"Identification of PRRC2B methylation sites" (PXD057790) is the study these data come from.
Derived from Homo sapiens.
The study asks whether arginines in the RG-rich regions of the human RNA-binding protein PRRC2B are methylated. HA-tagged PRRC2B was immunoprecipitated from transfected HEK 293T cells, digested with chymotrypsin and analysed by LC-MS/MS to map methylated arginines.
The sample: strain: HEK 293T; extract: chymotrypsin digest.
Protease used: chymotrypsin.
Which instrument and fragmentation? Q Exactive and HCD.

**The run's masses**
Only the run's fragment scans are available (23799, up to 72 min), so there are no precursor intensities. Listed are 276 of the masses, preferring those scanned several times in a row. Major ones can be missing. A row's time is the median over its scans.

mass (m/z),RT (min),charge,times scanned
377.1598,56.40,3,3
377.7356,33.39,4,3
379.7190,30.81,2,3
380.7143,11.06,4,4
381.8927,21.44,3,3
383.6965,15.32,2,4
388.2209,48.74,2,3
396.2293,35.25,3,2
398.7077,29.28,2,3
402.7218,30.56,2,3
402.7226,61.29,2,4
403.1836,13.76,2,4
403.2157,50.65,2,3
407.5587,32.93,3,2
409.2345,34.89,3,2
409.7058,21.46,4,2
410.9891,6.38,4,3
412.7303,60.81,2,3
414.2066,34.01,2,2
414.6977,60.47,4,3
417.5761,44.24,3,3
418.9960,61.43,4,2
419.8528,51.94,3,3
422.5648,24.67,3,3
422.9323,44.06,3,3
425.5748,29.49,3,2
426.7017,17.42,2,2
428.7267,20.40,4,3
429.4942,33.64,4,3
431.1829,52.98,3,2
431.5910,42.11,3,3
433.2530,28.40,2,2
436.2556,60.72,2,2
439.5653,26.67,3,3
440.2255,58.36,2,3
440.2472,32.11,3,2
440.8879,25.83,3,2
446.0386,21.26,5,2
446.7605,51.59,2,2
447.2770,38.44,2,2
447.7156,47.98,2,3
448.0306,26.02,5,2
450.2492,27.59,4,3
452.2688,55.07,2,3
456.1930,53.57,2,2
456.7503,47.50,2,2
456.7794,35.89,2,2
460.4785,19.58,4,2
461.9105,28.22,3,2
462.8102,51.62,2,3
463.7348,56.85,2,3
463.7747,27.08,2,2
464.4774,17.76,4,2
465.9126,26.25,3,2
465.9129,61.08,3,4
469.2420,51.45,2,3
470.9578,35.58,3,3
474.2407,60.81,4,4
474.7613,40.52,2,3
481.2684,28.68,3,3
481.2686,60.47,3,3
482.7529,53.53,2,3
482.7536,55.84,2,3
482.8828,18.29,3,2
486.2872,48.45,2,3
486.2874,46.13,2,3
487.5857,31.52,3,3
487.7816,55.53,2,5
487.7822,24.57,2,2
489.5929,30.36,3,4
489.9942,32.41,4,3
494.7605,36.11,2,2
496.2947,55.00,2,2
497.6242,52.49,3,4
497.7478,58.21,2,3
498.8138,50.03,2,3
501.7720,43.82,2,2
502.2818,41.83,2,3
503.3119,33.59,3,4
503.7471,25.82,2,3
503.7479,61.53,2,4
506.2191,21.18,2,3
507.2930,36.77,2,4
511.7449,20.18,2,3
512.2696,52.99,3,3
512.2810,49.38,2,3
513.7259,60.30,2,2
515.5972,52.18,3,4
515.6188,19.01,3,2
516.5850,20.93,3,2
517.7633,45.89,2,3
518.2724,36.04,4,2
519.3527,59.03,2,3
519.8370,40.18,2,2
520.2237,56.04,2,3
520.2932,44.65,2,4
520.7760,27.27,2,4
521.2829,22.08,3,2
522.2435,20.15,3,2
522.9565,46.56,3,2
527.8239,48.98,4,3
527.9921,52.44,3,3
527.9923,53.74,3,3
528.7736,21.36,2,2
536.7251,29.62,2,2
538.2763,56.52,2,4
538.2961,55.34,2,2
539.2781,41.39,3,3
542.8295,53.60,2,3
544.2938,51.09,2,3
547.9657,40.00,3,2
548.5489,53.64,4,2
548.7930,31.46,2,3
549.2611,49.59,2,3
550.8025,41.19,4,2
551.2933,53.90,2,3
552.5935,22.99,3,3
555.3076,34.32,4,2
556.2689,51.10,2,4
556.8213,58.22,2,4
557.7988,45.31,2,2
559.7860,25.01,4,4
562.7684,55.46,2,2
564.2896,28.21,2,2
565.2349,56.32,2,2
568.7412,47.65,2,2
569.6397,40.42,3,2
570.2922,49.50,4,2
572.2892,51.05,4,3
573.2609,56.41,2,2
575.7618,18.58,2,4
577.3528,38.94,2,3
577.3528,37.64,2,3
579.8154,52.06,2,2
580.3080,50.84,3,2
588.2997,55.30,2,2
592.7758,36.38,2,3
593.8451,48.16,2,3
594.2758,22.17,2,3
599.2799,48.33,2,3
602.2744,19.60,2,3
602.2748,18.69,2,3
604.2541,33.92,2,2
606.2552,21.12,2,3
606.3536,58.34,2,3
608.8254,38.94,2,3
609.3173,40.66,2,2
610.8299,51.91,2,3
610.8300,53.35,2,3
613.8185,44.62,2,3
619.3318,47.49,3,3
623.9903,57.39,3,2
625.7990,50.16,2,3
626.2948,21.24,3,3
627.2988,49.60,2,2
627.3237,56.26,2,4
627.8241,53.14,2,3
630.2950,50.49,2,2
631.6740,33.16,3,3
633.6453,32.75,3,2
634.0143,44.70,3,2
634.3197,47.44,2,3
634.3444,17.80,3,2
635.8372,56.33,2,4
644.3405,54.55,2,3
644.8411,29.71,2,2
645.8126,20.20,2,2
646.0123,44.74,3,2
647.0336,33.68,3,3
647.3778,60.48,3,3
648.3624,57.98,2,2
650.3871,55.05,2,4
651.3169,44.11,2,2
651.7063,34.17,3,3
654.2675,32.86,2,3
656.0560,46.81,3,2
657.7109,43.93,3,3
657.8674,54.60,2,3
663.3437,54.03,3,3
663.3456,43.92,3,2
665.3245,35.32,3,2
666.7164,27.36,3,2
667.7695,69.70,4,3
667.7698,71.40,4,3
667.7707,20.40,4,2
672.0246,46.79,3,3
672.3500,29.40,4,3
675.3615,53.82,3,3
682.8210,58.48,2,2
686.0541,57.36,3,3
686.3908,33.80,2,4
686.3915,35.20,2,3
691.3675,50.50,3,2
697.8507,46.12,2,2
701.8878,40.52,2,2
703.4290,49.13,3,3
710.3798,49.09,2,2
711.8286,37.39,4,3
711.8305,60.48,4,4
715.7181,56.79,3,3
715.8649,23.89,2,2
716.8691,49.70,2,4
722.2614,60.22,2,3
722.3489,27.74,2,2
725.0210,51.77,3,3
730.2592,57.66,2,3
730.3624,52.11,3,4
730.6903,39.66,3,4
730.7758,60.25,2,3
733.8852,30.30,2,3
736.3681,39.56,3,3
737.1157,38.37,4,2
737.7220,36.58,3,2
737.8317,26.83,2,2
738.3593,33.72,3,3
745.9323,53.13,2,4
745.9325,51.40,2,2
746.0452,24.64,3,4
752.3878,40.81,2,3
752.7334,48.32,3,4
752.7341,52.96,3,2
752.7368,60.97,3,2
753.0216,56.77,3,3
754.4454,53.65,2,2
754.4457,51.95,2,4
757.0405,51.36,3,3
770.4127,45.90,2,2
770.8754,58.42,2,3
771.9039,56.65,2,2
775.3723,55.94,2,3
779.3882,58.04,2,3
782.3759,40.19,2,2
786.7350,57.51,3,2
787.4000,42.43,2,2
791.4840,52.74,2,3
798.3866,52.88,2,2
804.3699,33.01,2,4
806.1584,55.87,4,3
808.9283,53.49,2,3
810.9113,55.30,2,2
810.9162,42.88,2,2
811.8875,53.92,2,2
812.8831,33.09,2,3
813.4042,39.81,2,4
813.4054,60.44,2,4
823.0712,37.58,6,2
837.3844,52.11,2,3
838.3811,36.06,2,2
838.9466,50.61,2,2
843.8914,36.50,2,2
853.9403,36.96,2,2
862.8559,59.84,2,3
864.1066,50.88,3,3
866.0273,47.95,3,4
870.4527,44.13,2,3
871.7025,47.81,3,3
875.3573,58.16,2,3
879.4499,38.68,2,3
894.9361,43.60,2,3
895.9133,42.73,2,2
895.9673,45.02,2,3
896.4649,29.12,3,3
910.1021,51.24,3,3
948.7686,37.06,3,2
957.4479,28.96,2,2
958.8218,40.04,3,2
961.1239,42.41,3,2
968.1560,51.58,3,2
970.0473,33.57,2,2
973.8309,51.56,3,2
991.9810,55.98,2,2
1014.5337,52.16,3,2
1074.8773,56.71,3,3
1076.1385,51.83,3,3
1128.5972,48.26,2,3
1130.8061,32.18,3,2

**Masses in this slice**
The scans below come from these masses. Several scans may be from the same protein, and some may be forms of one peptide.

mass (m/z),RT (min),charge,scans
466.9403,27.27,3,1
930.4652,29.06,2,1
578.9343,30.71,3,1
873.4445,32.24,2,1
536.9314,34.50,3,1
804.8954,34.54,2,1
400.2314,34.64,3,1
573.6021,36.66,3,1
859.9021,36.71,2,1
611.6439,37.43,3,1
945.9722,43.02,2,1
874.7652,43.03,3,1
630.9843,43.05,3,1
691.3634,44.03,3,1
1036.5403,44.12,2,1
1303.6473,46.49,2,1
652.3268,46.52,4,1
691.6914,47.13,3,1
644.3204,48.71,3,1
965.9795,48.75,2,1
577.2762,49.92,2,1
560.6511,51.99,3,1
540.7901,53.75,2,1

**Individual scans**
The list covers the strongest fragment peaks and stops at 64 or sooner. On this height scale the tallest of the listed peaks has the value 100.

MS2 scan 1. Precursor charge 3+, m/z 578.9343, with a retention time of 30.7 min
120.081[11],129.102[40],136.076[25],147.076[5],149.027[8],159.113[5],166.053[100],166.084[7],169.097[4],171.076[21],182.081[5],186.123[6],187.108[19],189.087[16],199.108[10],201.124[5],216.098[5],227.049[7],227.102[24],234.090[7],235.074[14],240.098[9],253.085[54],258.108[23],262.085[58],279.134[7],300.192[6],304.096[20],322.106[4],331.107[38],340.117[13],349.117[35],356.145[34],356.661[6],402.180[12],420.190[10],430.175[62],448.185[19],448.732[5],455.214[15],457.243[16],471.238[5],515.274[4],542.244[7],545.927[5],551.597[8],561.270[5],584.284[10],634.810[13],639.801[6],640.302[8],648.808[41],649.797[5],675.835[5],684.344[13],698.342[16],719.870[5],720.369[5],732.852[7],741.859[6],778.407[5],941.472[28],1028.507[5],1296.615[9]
Fragment ions:
166.053	y1
253.085	y2
340.117	y3
186.123	b2
778.407	b7
941.472	b8
471.238	b8++
584.284	b10++
1296.615	b11
648.808	b11++
698.342	b12++
741.859	b13++
189.087	y2-CH4SO
235.074	y2-H2O
322.106	y3-H2O
169.097	b2-NH3
639.801	b11-H2O++
732.852	b13-H2O++
356.145	internal PEE
455.214	internal PEEV
542.244	internal PEEVS
120.081	F immonium
136.076	Y immonium
640.302	b11-H2O++ iso1
Top candidate: KGETKSFYPEEVSSM(ox) (99%)

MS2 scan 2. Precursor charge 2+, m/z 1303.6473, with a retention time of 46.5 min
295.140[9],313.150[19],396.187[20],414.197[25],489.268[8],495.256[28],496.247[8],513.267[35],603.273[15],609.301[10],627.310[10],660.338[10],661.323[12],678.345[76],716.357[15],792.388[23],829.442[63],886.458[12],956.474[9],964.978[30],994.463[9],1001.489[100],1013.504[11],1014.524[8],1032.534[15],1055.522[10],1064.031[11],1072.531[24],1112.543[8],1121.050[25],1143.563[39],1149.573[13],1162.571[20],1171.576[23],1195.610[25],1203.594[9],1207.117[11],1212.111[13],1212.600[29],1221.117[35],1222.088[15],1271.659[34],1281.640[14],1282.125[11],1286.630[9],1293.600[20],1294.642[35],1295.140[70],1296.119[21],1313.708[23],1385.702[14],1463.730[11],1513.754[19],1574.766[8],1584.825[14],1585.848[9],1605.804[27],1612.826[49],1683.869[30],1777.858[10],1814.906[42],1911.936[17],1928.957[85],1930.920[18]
Fragment ions:
678.345	y6
792.388	y7
994.463	y9
1463.730	y13
1605.804	y15
1777.858	y17
1195.610	y22++
603.273	b5
716.357	b6
829.442	b7
886.458	b8
1001.489	b9
1072.531	b10
1143.563	b11
1271.659	b12
1385.702	b13
1513.754	b14
1612.826	b15
1683.869	b16
1814.906	b17
1928.957	b18
964.978	b18++
1013.504	b19++
1064.031	b20++
1121.050	b21++
1171.576	b22++
1221.117	b23++
660.338	y6-H2O
661.323	y6-NH3
1911.936	b18-NH3
956.474	b18-NH3++
1055.522	b20-NH3++
1112.543	b21-NH3++
1162.571	b22-H2O++
1212.111	b23-H2O++
1212.600	b23-NH3++
1584.825	a15
1294.642	parent-H2O++
1295.140	parent-NH3++
295.140	internal NPT-H2O
313.150	internal NPT
414.197	internal PTNT
513.267	internal PTNTV
Top candidate: TDTERLIGDAAKNQVAMNPTNTVF (99%)

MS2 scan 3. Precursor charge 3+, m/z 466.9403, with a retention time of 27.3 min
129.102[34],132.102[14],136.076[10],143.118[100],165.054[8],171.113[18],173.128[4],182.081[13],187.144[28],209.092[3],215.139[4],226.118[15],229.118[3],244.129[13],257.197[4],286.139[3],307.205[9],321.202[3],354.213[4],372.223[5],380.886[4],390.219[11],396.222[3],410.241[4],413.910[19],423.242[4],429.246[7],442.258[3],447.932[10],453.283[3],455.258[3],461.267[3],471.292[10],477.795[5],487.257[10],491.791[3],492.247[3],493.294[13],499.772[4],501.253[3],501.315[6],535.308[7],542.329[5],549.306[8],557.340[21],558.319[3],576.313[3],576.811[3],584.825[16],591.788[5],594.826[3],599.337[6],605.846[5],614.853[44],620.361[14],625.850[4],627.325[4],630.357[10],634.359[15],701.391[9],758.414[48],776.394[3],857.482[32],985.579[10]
Fragment ions:
132.102	y1
501.315	y4
630.357	y5
701.391	y6
758.414	y7
857.482	y8
429.246	y8++
985.579	y9
493.294	y9++
557.340	y10++
614.853	y11++
410.241	y11+++
447.932	y12+++
171.113	b2
286.139	b3
542.329	b5
321.202	b6++
584.825	b11++
634.359	b12++
605.846	y11-H2O++
396.222	b4-H2O
576.313	b11-NH3++
625.850	b12-NH3++
143.118	a2
461.267	parent-NH3+++
229.118	internal LD
244.129	internal DK
257.197	internal KK
372.223	internal DKK
471.292	internal DKKV
576.811	b11-NH3++ iso1
Top candidate: GLDKKVGAERNVL (99%)

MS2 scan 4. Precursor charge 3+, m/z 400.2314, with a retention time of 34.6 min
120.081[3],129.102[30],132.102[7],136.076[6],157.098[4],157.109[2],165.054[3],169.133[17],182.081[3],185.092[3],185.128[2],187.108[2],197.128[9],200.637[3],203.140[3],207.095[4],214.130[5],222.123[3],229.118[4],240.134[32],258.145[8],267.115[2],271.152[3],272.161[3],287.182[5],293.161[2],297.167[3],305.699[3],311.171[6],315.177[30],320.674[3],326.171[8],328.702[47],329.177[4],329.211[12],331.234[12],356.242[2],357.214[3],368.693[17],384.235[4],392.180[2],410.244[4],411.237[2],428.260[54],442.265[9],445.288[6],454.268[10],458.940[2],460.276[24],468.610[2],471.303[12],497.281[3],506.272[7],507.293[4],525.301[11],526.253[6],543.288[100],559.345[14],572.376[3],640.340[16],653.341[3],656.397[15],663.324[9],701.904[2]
Fragment ions:
132.102	y1
203.140	y2
331.234	y3
460.276	y4
559.345	y5
656.397	y6
328.702	y6++
214.130	b2
315.177	b3
428.260	b4
543.288	b5
640.340	b6
320.674	b6++
185.128	y2-H2O
442.265	y4-H2O
297.167	b3-H2O
411.237	b4-NH3
287.182	a3
169.133	internal PV-CO
197.128	internal PV
229.118	internal LD
240.134	internal EK-H2O
258.145	internal EK
272.161	internal GTL
326.171	internal LDP
357.214	internal VEK
454.268	internal PVEK
525.301	internal PVEKA
Top candidate: RGTLDPVEKAL (99%)

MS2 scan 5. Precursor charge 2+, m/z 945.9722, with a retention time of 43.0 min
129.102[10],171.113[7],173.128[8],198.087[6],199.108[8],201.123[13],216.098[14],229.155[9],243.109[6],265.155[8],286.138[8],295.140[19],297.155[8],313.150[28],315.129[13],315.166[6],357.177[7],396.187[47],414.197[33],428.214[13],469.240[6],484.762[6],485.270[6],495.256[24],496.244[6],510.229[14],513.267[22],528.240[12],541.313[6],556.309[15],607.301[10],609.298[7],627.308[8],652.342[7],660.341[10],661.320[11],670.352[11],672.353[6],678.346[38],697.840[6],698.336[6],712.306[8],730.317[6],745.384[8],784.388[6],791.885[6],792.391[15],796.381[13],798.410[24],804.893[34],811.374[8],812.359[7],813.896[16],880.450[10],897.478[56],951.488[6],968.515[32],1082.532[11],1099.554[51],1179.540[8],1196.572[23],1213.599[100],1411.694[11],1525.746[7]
Relative to scan 2, this peptide measures about 715.35 Da lighter. Recurring here: that scan's y6 and y7. Shifted by that mass: scan 2's b8 to 171.113 (b2 here), b9 to 286.138 (b3 here), b10 to 357.177 (b4 here), b11 to 428.214 (b5 here), b12 to 556.309 (b6 here).
Fragment ions:
265.155	y2
678.346	y6
792.391	y7
171.113	b2
286.138	b3
357.177	b4
428.214	b5
556.309	b6
670.352	b7
798.410	b8
897.478	b9
968.515	b10
484.762	b10++
1099.554	b11
1213.599	b12
607.301	b12++
1411.694	b14
1525.746	b15
813.896	b16++
660.341	y6-H2O
661.320	y6-NH3
652.342	b7-H2O
880.450	b9-NH3
951.488	b10-NH3
1082.532	b11-NH3
1196.572	b12-NH3
697.840	b14-NH3++
804.893	b16-H2O++
173.128	internal TV-CO
198.087	internal TN-H2O
199.108	internal PT
201.123	internal TV
216.098	internal TN
243.109	internal NQ
295.140	internal NPT-H2O
297.155	internal NTV-H2O
313.150	internal NPT
315.129	internal GDAA
315.166	internal NTV
414.197	internal PTNT
513.267	internal PTNTV
698.336	b14-NH3++ iso1
Top candidate: IGDAAKNQVAMNPTNTVF (99%)

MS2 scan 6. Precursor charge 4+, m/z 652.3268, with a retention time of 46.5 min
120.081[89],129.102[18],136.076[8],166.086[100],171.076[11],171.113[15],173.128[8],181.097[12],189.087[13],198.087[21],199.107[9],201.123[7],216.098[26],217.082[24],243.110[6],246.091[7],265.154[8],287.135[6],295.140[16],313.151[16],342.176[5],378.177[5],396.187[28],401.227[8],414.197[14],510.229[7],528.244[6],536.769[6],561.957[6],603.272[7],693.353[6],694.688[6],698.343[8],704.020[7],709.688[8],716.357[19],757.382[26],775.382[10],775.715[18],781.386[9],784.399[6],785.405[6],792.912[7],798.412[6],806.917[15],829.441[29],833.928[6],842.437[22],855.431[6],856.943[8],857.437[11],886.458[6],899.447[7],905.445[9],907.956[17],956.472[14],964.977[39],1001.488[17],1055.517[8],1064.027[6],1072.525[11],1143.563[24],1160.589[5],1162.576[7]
Same neutral mass as scan 2, at another charge and at about the same time. The peaks in common include that scan's b6, b7, b8, b9, b10, b11, b18++ and b20++.
Fragment ions:
166.086	y1
265.154	y2
217.082	b2
603.272	b5
716.357	b6
829.441	b7
886.458	b8
1001.488	b9
1072.525	b10
536.769	b10++
1143.563	b11
693.353	b13++
757.382	b14++
806.917	b15++
842.437	b16++
561.957	b16+++
907.956	b17++
964.977	b18++
1064.027	b20++
709.688	b20+++
781.386	b22+++
698.343	b6-H2O
833.928	b16-NH3++
899.447	b17-NH3++
956.472	b18-NH3++
1162.576	b22-H2O++
189.087	a2
171.113	internal IG
173.128	internal TV-CO
181.097	internal PT-H2O
198.087	internal TN-H2O
199.107	internal PT
201.123	internal TV
216.098	internal TN
243.110	internal NQ
246.091	internal MN
295.140	internal NPT-H2O
313.151	internal NPT
342.176	internal NQV
414.197	internal PTNT
120.081	F immonium
Top candidate: TDTERLIGDAAKNQVAMNPTNTVF (99%)

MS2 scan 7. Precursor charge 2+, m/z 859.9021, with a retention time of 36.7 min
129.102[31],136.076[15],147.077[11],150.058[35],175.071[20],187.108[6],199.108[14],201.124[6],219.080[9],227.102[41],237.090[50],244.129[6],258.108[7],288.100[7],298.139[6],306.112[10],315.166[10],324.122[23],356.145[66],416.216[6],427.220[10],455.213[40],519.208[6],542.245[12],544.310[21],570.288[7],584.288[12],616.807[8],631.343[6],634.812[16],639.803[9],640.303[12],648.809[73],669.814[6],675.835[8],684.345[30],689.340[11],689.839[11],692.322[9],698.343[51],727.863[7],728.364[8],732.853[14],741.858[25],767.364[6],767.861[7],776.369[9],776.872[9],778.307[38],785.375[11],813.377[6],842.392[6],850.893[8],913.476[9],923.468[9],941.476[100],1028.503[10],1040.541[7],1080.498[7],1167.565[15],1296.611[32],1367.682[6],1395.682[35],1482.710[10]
Compared with scan 1, the neutral mass is about 15.99 Da lighter. Shared peaks include that scan's b8, b10++, b11, b11++, b12++ and b13++. Shifted by that mass: scan 1's y1 to 150.058, y2 to 237.090, y3 to 324.122.
Fragment ions:
150.058	y1
237.090	y2
324.122	y3
315.166	b3
416.216	b4
544.310	b5
631.343	b6
941.476	b8
1167.565	b10
584.288	b10++
1296.611	b11
648.809	b11++
1395.682	b12
698.343	b12++
1482.710	b13
741.858	b13++
785.375	b14++
219.080	y2-H2O
306.112	y3-H2O
298.139	b3-NH3
923.468	b8-H2O
639.803	b11-H2O++
689.340	b12-H2O++
732.853	b13-H2O++
776.369	b14-H2O++
913.476	a8
1367.682	a12
850.893	parent-H2O++
147.077	internal SS-CO
175.071	internal SS
187.108	internal VS
199.108	internal PE-CO
227.102	internal PE
356.145	internal PEE
455.213	internal PEEV
519.208	internal YPEE
542.245	internal PEEVS
136.076	Y immonium
640.303	b11-H2O++ iso1
689.839	b12-H2O++ iso1
776.872	b14-H2O++ iso1
Top candidate: KGETKSFYPEEVSSM (99%)

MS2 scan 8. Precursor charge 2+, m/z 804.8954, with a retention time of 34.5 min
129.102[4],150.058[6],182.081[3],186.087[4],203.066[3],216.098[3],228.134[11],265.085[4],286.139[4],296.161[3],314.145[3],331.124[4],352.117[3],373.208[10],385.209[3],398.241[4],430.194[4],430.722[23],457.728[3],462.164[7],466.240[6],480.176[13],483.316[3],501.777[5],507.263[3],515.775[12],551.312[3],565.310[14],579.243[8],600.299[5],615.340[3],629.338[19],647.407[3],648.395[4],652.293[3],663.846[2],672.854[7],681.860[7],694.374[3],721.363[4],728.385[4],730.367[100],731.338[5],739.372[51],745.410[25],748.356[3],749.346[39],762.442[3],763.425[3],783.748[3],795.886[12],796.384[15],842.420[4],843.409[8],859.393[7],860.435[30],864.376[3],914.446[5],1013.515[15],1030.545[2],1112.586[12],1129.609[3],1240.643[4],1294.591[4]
Fragment ions:
150.058	y1
265.085	y2
352.117	y3
480.176	y4
579.243	y5
749.346	y7
864.376	y8
748.356	y13++
483.316	b4
745.410	b6
860.435	b7
430.722	b7++
466.240	b8++
1030.545	b9
515.775	b9++
1129.609	b10
565.310	b10++
629.338	b11++
672.854	b12++
730.367	b13++
462.164	y4-H2O
731.338	y7-H2O
728.385	b6-NH3
842.420	b7-H2O
843.409	b7-NH3
914.446	b8-NH3
457.728	b8-NH3++
1013.515	b9-NH3
507.263	b9-NH3++
1112.586	b10-NH3
1240.643	b11-NH3
663.846	b12-H2O++
721.363	b13-H2O++
795.886	parent-H2O++
796.384	parent-NH3++
203.066	internal SD
216.098	internal QS
228.134	internal VQ
286.139	internal DAV
331.124	internal QSD
385.209	internal DAVV
398.241	internal AVVQ
430.194	internal VQSD
Top candidate: IGRRFDDAVVQSDM (99%)

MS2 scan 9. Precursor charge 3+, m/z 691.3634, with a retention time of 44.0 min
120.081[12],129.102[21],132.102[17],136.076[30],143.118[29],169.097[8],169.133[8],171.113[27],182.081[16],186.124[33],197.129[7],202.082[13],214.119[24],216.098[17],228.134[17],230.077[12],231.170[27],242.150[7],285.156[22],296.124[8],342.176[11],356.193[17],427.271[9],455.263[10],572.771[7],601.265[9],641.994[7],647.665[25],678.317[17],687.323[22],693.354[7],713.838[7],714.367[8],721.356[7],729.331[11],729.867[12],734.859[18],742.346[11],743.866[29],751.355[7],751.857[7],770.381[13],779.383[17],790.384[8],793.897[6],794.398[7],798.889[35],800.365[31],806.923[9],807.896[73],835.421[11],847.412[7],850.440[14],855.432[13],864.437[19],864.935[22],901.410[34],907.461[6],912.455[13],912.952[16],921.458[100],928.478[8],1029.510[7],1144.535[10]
Fragment ions:
132.102	y1
231.170	y2
230.077	b2
601.265	b5
729.331	b6
800.365	b7
901.410	b8
1029.510	b9
1144.535	b10
572.771	b10++
687.323	b13++
743.866	b14++
779.383	b15++
807.896	b16++
864.437	b17++
921.458	b18++
678.317	b13-H2O++
734.859	b14-H2O++
770.381	b15-H2O++
798.889	b16-H2O++
855.432	b17-H2O++
912.455	b18-H2O++
912.952	b18-NH3++
202.082	a2
143.118	internal GL-CO
171.113	internal GL
186.124	internal NV-CO
214.119	internal NV
216.098	internal SQ
228.134	internal LN
242.150	internal IAG
285.156	internal GLN
356.193	internal AGLN
864.935	b17++ iso1
Top candidate: NDSQRQATKDAGTIAGLNVL (99%)

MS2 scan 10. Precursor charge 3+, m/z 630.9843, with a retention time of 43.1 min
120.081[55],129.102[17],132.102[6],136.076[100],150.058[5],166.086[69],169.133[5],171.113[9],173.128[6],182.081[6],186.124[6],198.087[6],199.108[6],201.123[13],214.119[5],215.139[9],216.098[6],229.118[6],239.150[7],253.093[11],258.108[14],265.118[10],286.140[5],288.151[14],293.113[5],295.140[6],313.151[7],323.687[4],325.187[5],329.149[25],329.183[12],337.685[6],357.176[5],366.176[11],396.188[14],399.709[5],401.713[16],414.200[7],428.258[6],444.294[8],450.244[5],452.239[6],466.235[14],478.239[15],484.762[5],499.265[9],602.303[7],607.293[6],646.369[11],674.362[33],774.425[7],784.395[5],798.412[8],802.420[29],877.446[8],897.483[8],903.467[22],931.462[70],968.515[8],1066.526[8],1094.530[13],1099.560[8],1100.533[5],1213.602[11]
The same neutral mass as scan 5, in a different charge state and at about the same time. Recurring here: that scan's b3, b4, b8, b9, b10, b10++, b11 and b12.
Fragment ions:
166.086	y1
171.113	b2
286.140	b3
357.176	b4
798.412	b8
399.709	b8++
897.483	b9
968.515	b10
484.762	b10++
1099.560	b11
1213.602	b12
329.183	a4
258.108	internal DAA
295.140	internal NPT-H2O
313.151	internal NPT
414.200	internal PTNT
120.081	F immonium
Top candidate: IGDAAKNQVAMNPTNTVF (99%)

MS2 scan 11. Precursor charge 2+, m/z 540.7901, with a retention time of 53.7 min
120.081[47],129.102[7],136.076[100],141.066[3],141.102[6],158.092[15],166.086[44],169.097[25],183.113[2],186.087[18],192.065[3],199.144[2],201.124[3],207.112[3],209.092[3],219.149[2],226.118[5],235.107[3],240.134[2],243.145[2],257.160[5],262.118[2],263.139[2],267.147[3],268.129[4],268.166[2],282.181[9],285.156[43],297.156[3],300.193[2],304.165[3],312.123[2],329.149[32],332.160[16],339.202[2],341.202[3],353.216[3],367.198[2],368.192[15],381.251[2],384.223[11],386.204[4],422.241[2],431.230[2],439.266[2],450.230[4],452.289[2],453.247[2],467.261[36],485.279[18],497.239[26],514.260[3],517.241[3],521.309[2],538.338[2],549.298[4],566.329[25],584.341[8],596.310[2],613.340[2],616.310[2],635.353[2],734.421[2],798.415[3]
Fragment ions:
166.086	y1
329.149	y2
497.239	y4
596.310	y5
186.087	b2
285.156	b3
384.223	b4
584.341	b6
267.147	b3-H2O
268.129	b3-NH3
367.198	b4-NH3
467.261	b5-H2O
566.329	b6-H2O
734.421	b8-H2O
158.092	a2
257.160	a3
141.102	internal PA-CO
169.097	internal PA
183.113	internal VT-H2O
199.144	internal VV
201.124	internal VT
207.112	internal AY-CO
235.107	internal AY
268.166	internal VPA
282.181	internal VVT-H2O
300.193	internal VVT
332.160	internal PAY
431.230	internal VPAY
120.081	F immonium
136.076	Y immonium
Top candidate: NAVVTVPAYF (99%)

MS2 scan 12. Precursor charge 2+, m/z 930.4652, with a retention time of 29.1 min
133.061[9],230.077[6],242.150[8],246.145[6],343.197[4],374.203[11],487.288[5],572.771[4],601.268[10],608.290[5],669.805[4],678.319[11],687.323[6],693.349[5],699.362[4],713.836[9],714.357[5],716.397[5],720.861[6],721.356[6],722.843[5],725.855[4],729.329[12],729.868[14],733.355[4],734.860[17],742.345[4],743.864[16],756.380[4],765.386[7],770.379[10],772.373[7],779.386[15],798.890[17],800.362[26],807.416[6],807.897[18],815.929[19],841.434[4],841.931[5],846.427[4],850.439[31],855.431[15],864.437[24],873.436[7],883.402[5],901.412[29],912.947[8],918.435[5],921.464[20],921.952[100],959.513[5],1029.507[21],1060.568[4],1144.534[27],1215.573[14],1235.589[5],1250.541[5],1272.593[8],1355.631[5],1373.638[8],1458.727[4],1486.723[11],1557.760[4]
Compared with scan 9, the neutral mass is about 212.15 Da lighter. The peaks in common include that scan's b9, b10, b10++, b13++, b14++, b15++, b16++ and b17++.
Fragment ions:
133.061	y1
246.145	y2
374.203	y4
487.288	y5
716.397	y8
959.513	y10
1060.568	y11
815.929	y16++
873.436	y17++
230.077	b2
601.268	b5
729.329	b6
800.362	b7
901.412	b8
1029.507	b9
1144.534	b10
572.771	b10++
1215.573	b11
608.290	b11++
1272.593	b12
1373.638	b13
687.323	b13++
1486.723	b14
743.864	b14++
1557.760	b15
779.386	b15++
807.897	b16++
864.437	b17++
699.362	y8-NH3
807.416	y16-NH3++
883.402	b8-H2O
1355.631	b13-H2O
678.319	b13-H2O++
734.860	b14-H2O++
770.379	b15-H2O++
798.890	b16-H2O++
855.431	b17-H2O++
772.373	a7
1458.727	a14
921.464	parent-H2O++
921.952	parent-NH3++
242.150	internal IAG
343.197	internal AGTI
Top candidate: NDSQRQATKDAGTIAGLN (99%)

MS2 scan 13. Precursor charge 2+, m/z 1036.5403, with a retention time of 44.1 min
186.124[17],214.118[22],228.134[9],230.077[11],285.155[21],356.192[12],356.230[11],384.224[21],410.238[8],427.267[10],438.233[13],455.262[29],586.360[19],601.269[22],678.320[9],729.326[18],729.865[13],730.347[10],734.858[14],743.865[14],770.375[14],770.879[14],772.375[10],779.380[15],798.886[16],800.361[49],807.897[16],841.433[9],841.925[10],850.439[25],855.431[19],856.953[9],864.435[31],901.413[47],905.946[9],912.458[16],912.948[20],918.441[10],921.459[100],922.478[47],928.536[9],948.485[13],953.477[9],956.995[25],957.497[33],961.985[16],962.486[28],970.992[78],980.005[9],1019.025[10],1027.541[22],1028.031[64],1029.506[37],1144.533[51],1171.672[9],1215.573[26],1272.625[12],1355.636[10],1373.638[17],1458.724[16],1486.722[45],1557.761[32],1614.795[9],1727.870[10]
The same neutral mass as scan 9, at another charge and at about the same time. Shared peaks include scan 9's b8, b9, b10, b14++, b15++, b16++, b17++ and b18++.
Fragment ions:
586.360	y6
1171.672	y12
230.077	b2
601.269	b5
729.326	b6
800.361	b7
901.413	b8
1029.506	b9
1144.533	b10
1215.573	b11
1373.638	b13
1486.722	b14
743.865	b14++
1557.761	b15
779.380	b15++
1614.795	b16
807.897	b16++
1727.870	b17
864.435	b17++
921.459	b18++
970.992	b19++
1355.636	b13-H2O
678.320	b13-H2O++
734.858	b14-H2O++
770.375	b15-H2O++
798.886	b16-H2O++
855.431	b17-H2O++
912.458	b18-H2O++
912.948	b18-NH3++
961.985	b19-H2O++
962.486	b19-NH3++
1458.724	a14
1027.541	parent-H2O++
1028.031	parent-NH3++
186.124	internal NV-CO
214.118	internal NV
228.134	internal LN
285.155	internal GLN
356.192	internal AGLN
384.224	internal GLNV
770.879	b15-H2O++ iso1
Top candidate: NDSQRQATKDAGTIAGLNVL (99%)

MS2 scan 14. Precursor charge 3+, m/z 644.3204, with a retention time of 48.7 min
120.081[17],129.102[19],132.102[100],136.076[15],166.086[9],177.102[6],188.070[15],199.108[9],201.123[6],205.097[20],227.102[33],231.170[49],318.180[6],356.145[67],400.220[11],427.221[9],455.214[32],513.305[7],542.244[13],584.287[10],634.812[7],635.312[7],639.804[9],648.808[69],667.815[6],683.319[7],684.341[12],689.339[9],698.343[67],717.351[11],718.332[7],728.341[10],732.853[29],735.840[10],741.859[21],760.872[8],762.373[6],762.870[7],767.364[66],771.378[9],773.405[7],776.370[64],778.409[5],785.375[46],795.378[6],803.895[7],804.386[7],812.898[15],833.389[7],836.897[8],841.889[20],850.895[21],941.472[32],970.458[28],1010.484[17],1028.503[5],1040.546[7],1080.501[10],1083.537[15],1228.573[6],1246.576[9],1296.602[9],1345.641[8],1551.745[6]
Relative to scan 7, this peptide measures about 212.15 Da heavier. Shared peaks include scan 7's b8, b10++, b11, b11++, b12++, b13++ and b14++.
Fragment ions:
132.102	y1
231.170	y2
778.409	b7
941.472	b8
584.287	b10++
1296.602	b11
648.808	b11++
698.343	b12++
741.859	b13++
785.375	b14++
850.895	b15++
639.804	b11-H2O++
689.339	b12-H2O++
732.853	b13-H2O++
1551.745	b14-H2O
776.370	b14-H2O++
841.889	b15-H2O++
199.108	internal PE-CO
227.102	internal PE
356.145	internal PEE
455.214	internal PEEV
542.244	internal PEEVS
120.081	F immonium
136.076	Y immonium
Top candidate: KGETKSFYPEEVSSMVL (99%)

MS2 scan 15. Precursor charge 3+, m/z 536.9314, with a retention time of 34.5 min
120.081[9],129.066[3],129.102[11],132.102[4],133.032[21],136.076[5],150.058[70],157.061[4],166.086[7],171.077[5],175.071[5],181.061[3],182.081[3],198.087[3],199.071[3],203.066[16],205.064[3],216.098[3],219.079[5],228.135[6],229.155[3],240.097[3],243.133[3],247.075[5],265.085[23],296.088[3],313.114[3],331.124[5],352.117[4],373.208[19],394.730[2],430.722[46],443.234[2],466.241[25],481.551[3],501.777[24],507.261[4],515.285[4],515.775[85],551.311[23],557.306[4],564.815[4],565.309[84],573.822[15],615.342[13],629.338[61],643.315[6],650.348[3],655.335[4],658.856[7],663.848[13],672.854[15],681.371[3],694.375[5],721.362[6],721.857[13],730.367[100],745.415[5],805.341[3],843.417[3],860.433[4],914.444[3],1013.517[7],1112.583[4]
The same neutral mass as scan 8, at another charge and at about the same time. Shared peaks include that scan's b9++, b10++, b11++, b12++, b13++, y1, y2 and y3.
Fragment ions:
150.058	y1
265.085	y2
352.117	y3
745.415	b6
373.208	b6++
860.433	b7
430.722	b7++
466.241	b8++
515.775	b9++
565.309	b10++
629.338	b11++
672.854	b12++
730.367	b13++
247.075	y2-H2O
843.417	b7-NH3
914.444	b8-NH3
1013.517	b9-NH3
507.261	b9-NH3++
1112.583	b10-NH3
663.848	b12-H2O++
721.362	b13-H2O++
721.857	b13-NH3++
175.071	internal SD-CO
198.087	internal QS-H2O
203.066	internal SD
216.098	internal QS
228.135	internal VQ
313.114	internal QSD-H2O
331.124	internal QSD
120.081	F immonium
Top candidate: IGRRFDDAVVQSDM (99%)

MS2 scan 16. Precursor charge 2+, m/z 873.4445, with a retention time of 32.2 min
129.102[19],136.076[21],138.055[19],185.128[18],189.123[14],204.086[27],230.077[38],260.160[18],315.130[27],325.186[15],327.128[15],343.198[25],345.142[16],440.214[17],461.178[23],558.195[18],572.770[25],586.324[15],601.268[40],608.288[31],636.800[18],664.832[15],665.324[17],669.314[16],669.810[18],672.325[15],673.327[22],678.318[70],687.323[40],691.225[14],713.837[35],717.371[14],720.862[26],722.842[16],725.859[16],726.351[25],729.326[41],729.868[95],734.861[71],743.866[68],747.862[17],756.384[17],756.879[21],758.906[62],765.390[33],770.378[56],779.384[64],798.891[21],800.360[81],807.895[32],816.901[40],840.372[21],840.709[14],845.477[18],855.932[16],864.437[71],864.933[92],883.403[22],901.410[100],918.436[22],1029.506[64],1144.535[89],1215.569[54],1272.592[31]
Compared with scan 12, the neutral mass is about 114.04 Da lighter. Shared peaks include scan 12's b10++, b11, b11++, b12, b13++, b14++, b15++ and b16++. Moved by the same mass, divided by the ion's charge: scan 12's y4 to 260.160 (y3 here), y10 to 845.477 (y9 here), y16++ to 758.906 (y15++ here).
Fragment ions:
189.123	y2
260.160	y3
717.371	y8
845.477	y9
758.906	y15++
230.077	b2
601.268	b5
729.326	b6
800.360	b7
901.410	b8
1029.506	b9
1144.535	b10
572.770	b10++
1215.569	b11
608.288	b11++
1272.592	b12
636.800	b12++
687.323	b13++
743.866	b14++
779.384	b15++
807.895	b16++
883.403	b8-H2O
678.318	b13-H2O++
734.861	b14-H2O++
770.378	b15-H2O++
798.891	b16-H2O++
864.437	parent-H2O++
864.933	parent-NH3++
185.128	internal IA
343.198	internal AGTI
345.142	internal DAGT
Top candidate: NDSQRQATKDAGTIAGL (99%)

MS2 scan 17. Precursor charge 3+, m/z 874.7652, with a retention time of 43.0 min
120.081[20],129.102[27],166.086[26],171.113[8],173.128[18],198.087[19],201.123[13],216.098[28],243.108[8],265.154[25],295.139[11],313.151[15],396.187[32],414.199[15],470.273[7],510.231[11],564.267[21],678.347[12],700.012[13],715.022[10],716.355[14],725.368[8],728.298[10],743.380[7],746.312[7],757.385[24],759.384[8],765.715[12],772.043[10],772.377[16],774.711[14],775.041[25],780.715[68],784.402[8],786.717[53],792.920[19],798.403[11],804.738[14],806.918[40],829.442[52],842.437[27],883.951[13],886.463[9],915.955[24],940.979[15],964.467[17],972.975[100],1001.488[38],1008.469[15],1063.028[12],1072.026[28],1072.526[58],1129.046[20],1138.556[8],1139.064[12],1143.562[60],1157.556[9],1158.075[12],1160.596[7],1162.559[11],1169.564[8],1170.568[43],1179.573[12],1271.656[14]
Against scan 2, this peptide measures about 15.99 Da heavier. Shared peaks include scan 2's b6, b7, b8, b9, b10, b11, b12 and y6. Moved by the same mass, divided by the ion's charge: scan 2's b18++ to 972.975, b20++ to 1072.026, b21++ to 1129.046, b22++ to 1179.573.
Fragment ions:
166.086	y1
265.154	y2
678.347	y6
716.355	b6
829.442	b7
886.463	b8
1001.488	b9
1072.526	b10
1143.562	b11
1271.656	b12
757.385	b14++
806.918	b15++
842.437	b16++
915.955	b17++
972.975	b18++
1072.026	b20++
1129.046	b21++
1179.573	b22++
564.267	y5-NH3
798.403	b15-NH3++
964.467	b18-NH3++
1063.028	b20-H2O++
1170.568	b22-H2O++
171.113	internal IG
173.128	internal TV-CO
198.087	internal TN-H2O
201.123	internal TV
216.098	internal TN
243.108	internal NQ
295.139	internal NPT-H2O
313.151	internal NPT
414.199	internal PTNT
470.273	internal KNQV
120.081	F immonium
Top candidate: TDTERLIGDAAKNQVAM(ox)NPTNTVF (99%)

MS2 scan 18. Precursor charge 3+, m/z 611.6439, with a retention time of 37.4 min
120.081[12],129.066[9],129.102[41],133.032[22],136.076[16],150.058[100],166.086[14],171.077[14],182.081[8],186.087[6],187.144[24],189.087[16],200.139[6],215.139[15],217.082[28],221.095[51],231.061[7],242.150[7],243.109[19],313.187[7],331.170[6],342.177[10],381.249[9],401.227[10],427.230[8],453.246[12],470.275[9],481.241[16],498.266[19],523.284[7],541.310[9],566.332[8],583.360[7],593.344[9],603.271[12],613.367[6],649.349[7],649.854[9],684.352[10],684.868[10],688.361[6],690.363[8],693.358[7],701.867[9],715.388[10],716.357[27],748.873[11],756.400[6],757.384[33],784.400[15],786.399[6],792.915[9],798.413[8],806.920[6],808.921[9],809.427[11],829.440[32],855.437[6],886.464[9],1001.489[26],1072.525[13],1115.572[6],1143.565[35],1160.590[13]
Against scan 6, this peptide measures about 773.37 Da lighter. The peaks in common include scan 6's b7, b8, b9, b10, b11, b13++, b14++ and b15++.
Fragment ions:
150.058	y1
221.095	y2
690.363	y6
808.921	y15++
217.082	b2
603.271	b5
716.357	b6
829.440	b7
886.464	b8
1001.489	b9
1072.525	b10
1143.565	b11
693.358	b13++
757.384	b14++
806.920	b15++
684.868	y13-H2O++
684.352	b13-H2O++
748.873	b14-NH3++
798.413	b15-NH3++
189.087	a2
688.361	a6
1115.572	a11
200.139	internal AK
243.109	internal NQ
342.177	internal NQV
470.275	internal KNQV
809.427	y15++ iso1
Top candidate: TDTERLIGDAAKNQVAM (99%)

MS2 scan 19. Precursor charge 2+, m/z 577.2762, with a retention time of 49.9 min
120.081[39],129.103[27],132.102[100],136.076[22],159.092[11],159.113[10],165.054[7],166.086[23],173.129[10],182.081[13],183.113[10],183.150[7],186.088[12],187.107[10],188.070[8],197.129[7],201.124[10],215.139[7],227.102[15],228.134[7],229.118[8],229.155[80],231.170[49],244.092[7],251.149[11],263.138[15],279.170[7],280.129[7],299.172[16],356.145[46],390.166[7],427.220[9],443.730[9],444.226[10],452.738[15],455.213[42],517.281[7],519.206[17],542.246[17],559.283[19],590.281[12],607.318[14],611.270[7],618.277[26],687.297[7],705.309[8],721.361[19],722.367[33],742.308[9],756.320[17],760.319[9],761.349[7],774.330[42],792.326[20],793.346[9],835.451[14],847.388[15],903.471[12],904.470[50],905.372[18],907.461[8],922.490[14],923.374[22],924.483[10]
Relative to scan 14, the neutral mass is about 777.40 Da lighter. Shared peaks include that scan's y1 and y2. Moved by the same mass: scan 14's b11 to 519.206 (b4 here).
Fragment ions:
132.102	y1
231.170	y2
390.166	b3
519.206	b4
618.277	b5
705.309	b6
923.374	b8
687.297	b6-H2O
774.330	b7-H2O
905.372	b8-H2O
590.281	a5
356.145	internal PEE
455.213	internal PEEV
542.246	internal PEEVS
136.076	Y immonium
Top candidate: YPEEVSSMVL (99%)

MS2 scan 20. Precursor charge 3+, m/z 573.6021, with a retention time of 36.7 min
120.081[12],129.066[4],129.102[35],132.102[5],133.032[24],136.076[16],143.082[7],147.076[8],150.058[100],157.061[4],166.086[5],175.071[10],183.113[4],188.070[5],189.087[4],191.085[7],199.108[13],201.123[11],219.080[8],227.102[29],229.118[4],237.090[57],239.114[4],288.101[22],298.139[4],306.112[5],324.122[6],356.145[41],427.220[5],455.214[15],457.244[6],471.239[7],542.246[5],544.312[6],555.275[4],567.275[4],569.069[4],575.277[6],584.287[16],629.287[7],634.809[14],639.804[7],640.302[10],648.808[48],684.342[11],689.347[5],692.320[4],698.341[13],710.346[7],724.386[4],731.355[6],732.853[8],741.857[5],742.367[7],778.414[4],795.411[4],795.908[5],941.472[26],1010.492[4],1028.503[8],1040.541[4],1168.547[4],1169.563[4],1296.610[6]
Same neutral mass as scan 7, in a different charge state and at about the same time. The peaks in common include scan 7's b10++, b11, b11++, b12++, b13++, y1, y2 and y3.
Fragment ions:
150.058	y1
237.090	y2
324.122	y3
544.312	b5
778.414	b7
941.472	b8
471.239	b8++
584.287	b10++
1296.610	b11
648.808	b11++
698.341	b12++
741.857	b13++
219.080	y2-H2O
306.112	y3-H2O
298.139	b3-NH3
575.277	b10-H2O++
639.804	b11-H2O++
732.853	b13-H2O++
147.076	internal SS-CO
157.061	internal SS-H2O
175.071	internal SS
199.108	internal PE-CO
201.123	internal EV-CO
227.102	internal PE
229.118	internal EV
356.145	internal PEE
455.214	internal PEEV
542.246	internal PEEVS
120.081	F immonium
136.076	Y immonium
640.302	b11-H2O++ iso1
Top candidate: KGETKSFYPEEVSSM (99%)

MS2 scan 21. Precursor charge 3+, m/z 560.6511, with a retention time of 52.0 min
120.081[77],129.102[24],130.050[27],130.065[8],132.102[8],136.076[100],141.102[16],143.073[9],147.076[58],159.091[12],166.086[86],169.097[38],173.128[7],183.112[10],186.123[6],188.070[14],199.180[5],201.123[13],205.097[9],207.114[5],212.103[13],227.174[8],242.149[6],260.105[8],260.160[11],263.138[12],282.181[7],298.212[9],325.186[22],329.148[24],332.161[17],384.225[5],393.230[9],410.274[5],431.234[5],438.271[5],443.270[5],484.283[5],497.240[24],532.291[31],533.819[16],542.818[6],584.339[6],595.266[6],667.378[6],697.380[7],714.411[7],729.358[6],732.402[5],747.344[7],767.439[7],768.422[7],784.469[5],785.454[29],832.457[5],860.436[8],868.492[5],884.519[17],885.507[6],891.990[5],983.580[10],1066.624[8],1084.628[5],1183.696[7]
Compared with scan 11, this peptide measures about 599.37 Da heavier. Recurring here: scan 11's y1, y2 and y4. Moved by the same mass: that scan's b2 to 785.454 (b8 here), b3 to 884.519 (b9 here), b4 to 983.580 (b10 here), b6 to 1183.696 (b12 here).
Fragment ions:
166.086	y1
329.148	y2
497.240	y4
714.411	b7
785.454	b8
393.230	b8++
884.519	b9
983.580	b10
1084.628	b11
542.818	b11++
1183.696	b12
282.181	b3-NH3
141.102	b3-H2O++
697.380	b7-NH3
767.439	b8-H2O
768.422	b8-NH3
384.225	b8-H2O++
1066.624	b11-H2O
533.819	b11-H2O++
169.097	internal PA
173.128	internal TV-CO
183.112	internal TV-H2O
186.123	internal GK
201.123	internal TV
332.161	internal PAY
120.081	F immonium
136.076	Y immonium
Top candidate: LGKTVTNAVVTVPAYF (99%)

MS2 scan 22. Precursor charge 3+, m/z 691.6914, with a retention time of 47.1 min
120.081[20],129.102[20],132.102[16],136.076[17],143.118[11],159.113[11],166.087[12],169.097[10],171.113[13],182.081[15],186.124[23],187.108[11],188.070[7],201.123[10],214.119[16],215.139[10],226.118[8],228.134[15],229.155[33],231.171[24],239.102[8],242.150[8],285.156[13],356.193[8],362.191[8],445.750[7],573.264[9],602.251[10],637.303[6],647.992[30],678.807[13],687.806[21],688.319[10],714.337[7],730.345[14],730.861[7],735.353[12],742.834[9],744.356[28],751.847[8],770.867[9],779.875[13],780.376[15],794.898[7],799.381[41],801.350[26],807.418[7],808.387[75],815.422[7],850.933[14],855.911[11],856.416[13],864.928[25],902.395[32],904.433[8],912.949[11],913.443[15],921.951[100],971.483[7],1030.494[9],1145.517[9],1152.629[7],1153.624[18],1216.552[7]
Relative to scan 9, this peptide measures about 0.98 Da heavier. The peaks in common include that scan's y1 and y2. Shifted by that mass: that scan's b5 to 602.251, b7 to 801.350, b8 to 902.395, b9 to 1030.494, b10 to 1145.517.
Fragment ions:
132.102	y1
231.171	y2
602.251	b5
801.350	b7
902.395	b8
1030.494	b9
1145.517	b10
573.264	b10++
1216.552	b11
744.356	b14++
779.875	b15++
808.387	b16++
864.928	b17++
921.951	b18++
971.483	b19++
678.807	b13-H2O++
735.353	b14-H2O++
770.867	b15-H2O++
799.381	b16-H2O++
856.416	b17-NH3++
912.949	b18-H2O++
913.443	b18-NH3++
143.118	internal GL-CO
171.113	internal GL
186.124	internal NV-CO
214.119	internal NV
215.139	internal TI
228.134	internal LN
242.150	internal IAG
285.156	internal GLN
356.193	internal AGLN
780.376	b15++ iso1
Top candidate: N(deam)DSQRQATKDAGTIAGLNVL (90%)

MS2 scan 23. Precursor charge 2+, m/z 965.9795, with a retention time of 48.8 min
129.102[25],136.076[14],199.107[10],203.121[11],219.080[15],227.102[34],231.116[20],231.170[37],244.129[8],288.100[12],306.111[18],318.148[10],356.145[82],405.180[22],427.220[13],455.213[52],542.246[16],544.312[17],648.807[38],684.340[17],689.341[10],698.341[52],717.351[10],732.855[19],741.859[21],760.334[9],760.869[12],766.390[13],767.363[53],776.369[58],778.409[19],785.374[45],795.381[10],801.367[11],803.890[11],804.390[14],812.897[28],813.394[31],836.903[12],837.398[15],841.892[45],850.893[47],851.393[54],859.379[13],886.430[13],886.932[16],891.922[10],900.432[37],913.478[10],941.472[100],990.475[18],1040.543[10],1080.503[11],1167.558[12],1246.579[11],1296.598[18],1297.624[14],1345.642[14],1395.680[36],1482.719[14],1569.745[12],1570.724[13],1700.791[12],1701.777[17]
Same neutral mass as scan 14, at another charge and at about the same time. Recurring here: scan 14's b8, b11, b11++, b12++, b13++, b14++, b15++ and y2.
Fragment ions:
231.170	y2
990.475	y9
544.312	b5
778.409	b7
941.472	b8
1167.558	b10
1296.598	b11
648.807	b11++
1395.680	b12
698.341	b12++
1482.719	b13
741.859	b13++
1569.745	b14
785.374	b14++
1700.791	b15
850.893	b15++
900.432	b16++
689.341	b12-H2O++
732.855	b13-H2O++
776.369	b14-H2O++
841.892	b15-H2O++
891.922	b16-NH3++
913.478	a8
199.107	internal PE-CO
203.121	internal MV-CO
219.080	internal SM
227.102	internal PE
231.116	internal MV
288.100	internal SSM-H2O
306.111	internal SSM
318.148	internal SMV
356.145	internal PEE
405.180	internal VSSM
455.213	internal PEEV
542.246	internal PEEVS
136.076	Y immonium
851.393	b15++ iso1
Top candidate: KGETKSFYPEEVSSMVL (99%)

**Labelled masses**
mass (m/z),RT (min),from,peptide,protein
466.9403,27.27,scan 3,GLDKKVGAERNVL,HSPA8
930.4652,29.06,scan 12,NDSQRQATKDAGTIAGLN,HSPA8
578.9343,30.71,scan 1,KGETKSFYPEEVSSM(ox),HSPA8
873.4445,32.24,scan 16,NDSQRQATKDAGTIAGL,HSPA8
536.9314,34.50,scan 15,IGRRFDDAVVQSDM,HSPA8
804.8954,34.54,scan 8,IGRRFDDAVVQSDM,HSPA8
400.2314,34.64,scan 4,RGTLDPVEKAL,HSPA8
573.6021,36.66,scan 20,KGETKSFYPEEVSSM,HSPA8
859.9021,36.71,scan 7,KGETKSFYPEEVSSM,HSPA8
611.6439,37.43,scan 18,TDTERLIGDAAKNQVAM,HSPA8 (or a close relative)
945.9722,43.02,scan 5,IGDAAKNQVAMNPTNTVF,HSPA8
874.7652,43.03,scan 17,TDTERLIGDAAKNQVAM(ox)NPTNTVF,HSPA8
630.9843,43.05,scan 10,IGDAAKNQVAMNPTNTVF,HSPA8
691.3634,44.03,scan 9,NDSQRQATKDAGTIAGLNVL,HSPA8
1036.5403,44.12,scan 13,NDSQRQATKDAGTIAGLNVL,HSPA8
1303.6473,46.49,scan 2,TDTERLIGDAAKNQVAMNPTNTVF,HSPA8
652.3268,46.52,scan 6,TDTERLIGDAAKNQVAMNPTNTVF,HSPA8
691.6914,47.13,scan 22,N(deam)DSQRQATKDAGTIAGLNVL,HSPA8
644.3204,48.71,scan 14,KGETKSFYPEEVSSMVL,HSPA8
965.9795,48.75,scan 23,KGETKSFYPEEVSSMVL,HSPA8
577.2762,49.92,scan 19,YPEEVSSMVL,HSPA8
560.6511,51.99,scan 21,LGKTVTNAVVTVPAYF,HSPA8
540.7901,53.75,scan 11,NAVVTVPAYF,HSPA8

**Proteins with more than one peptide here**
- Scans 1, 2, 3, 4, 5, 6, 7, 8, 9, 10, 11, 12, 13, 14, 15, 16, 17, 18, 19, 20, 21, 22 and 23: 14 peptides of Heat shock cognate 71 kDa protein (HSPA8, P11142). These scans cover residues 45-68, 74-87, 108-124, 135-170, 184-196 and 311-321 of its 646 residues. 1 of the peptides could also come from a close relative.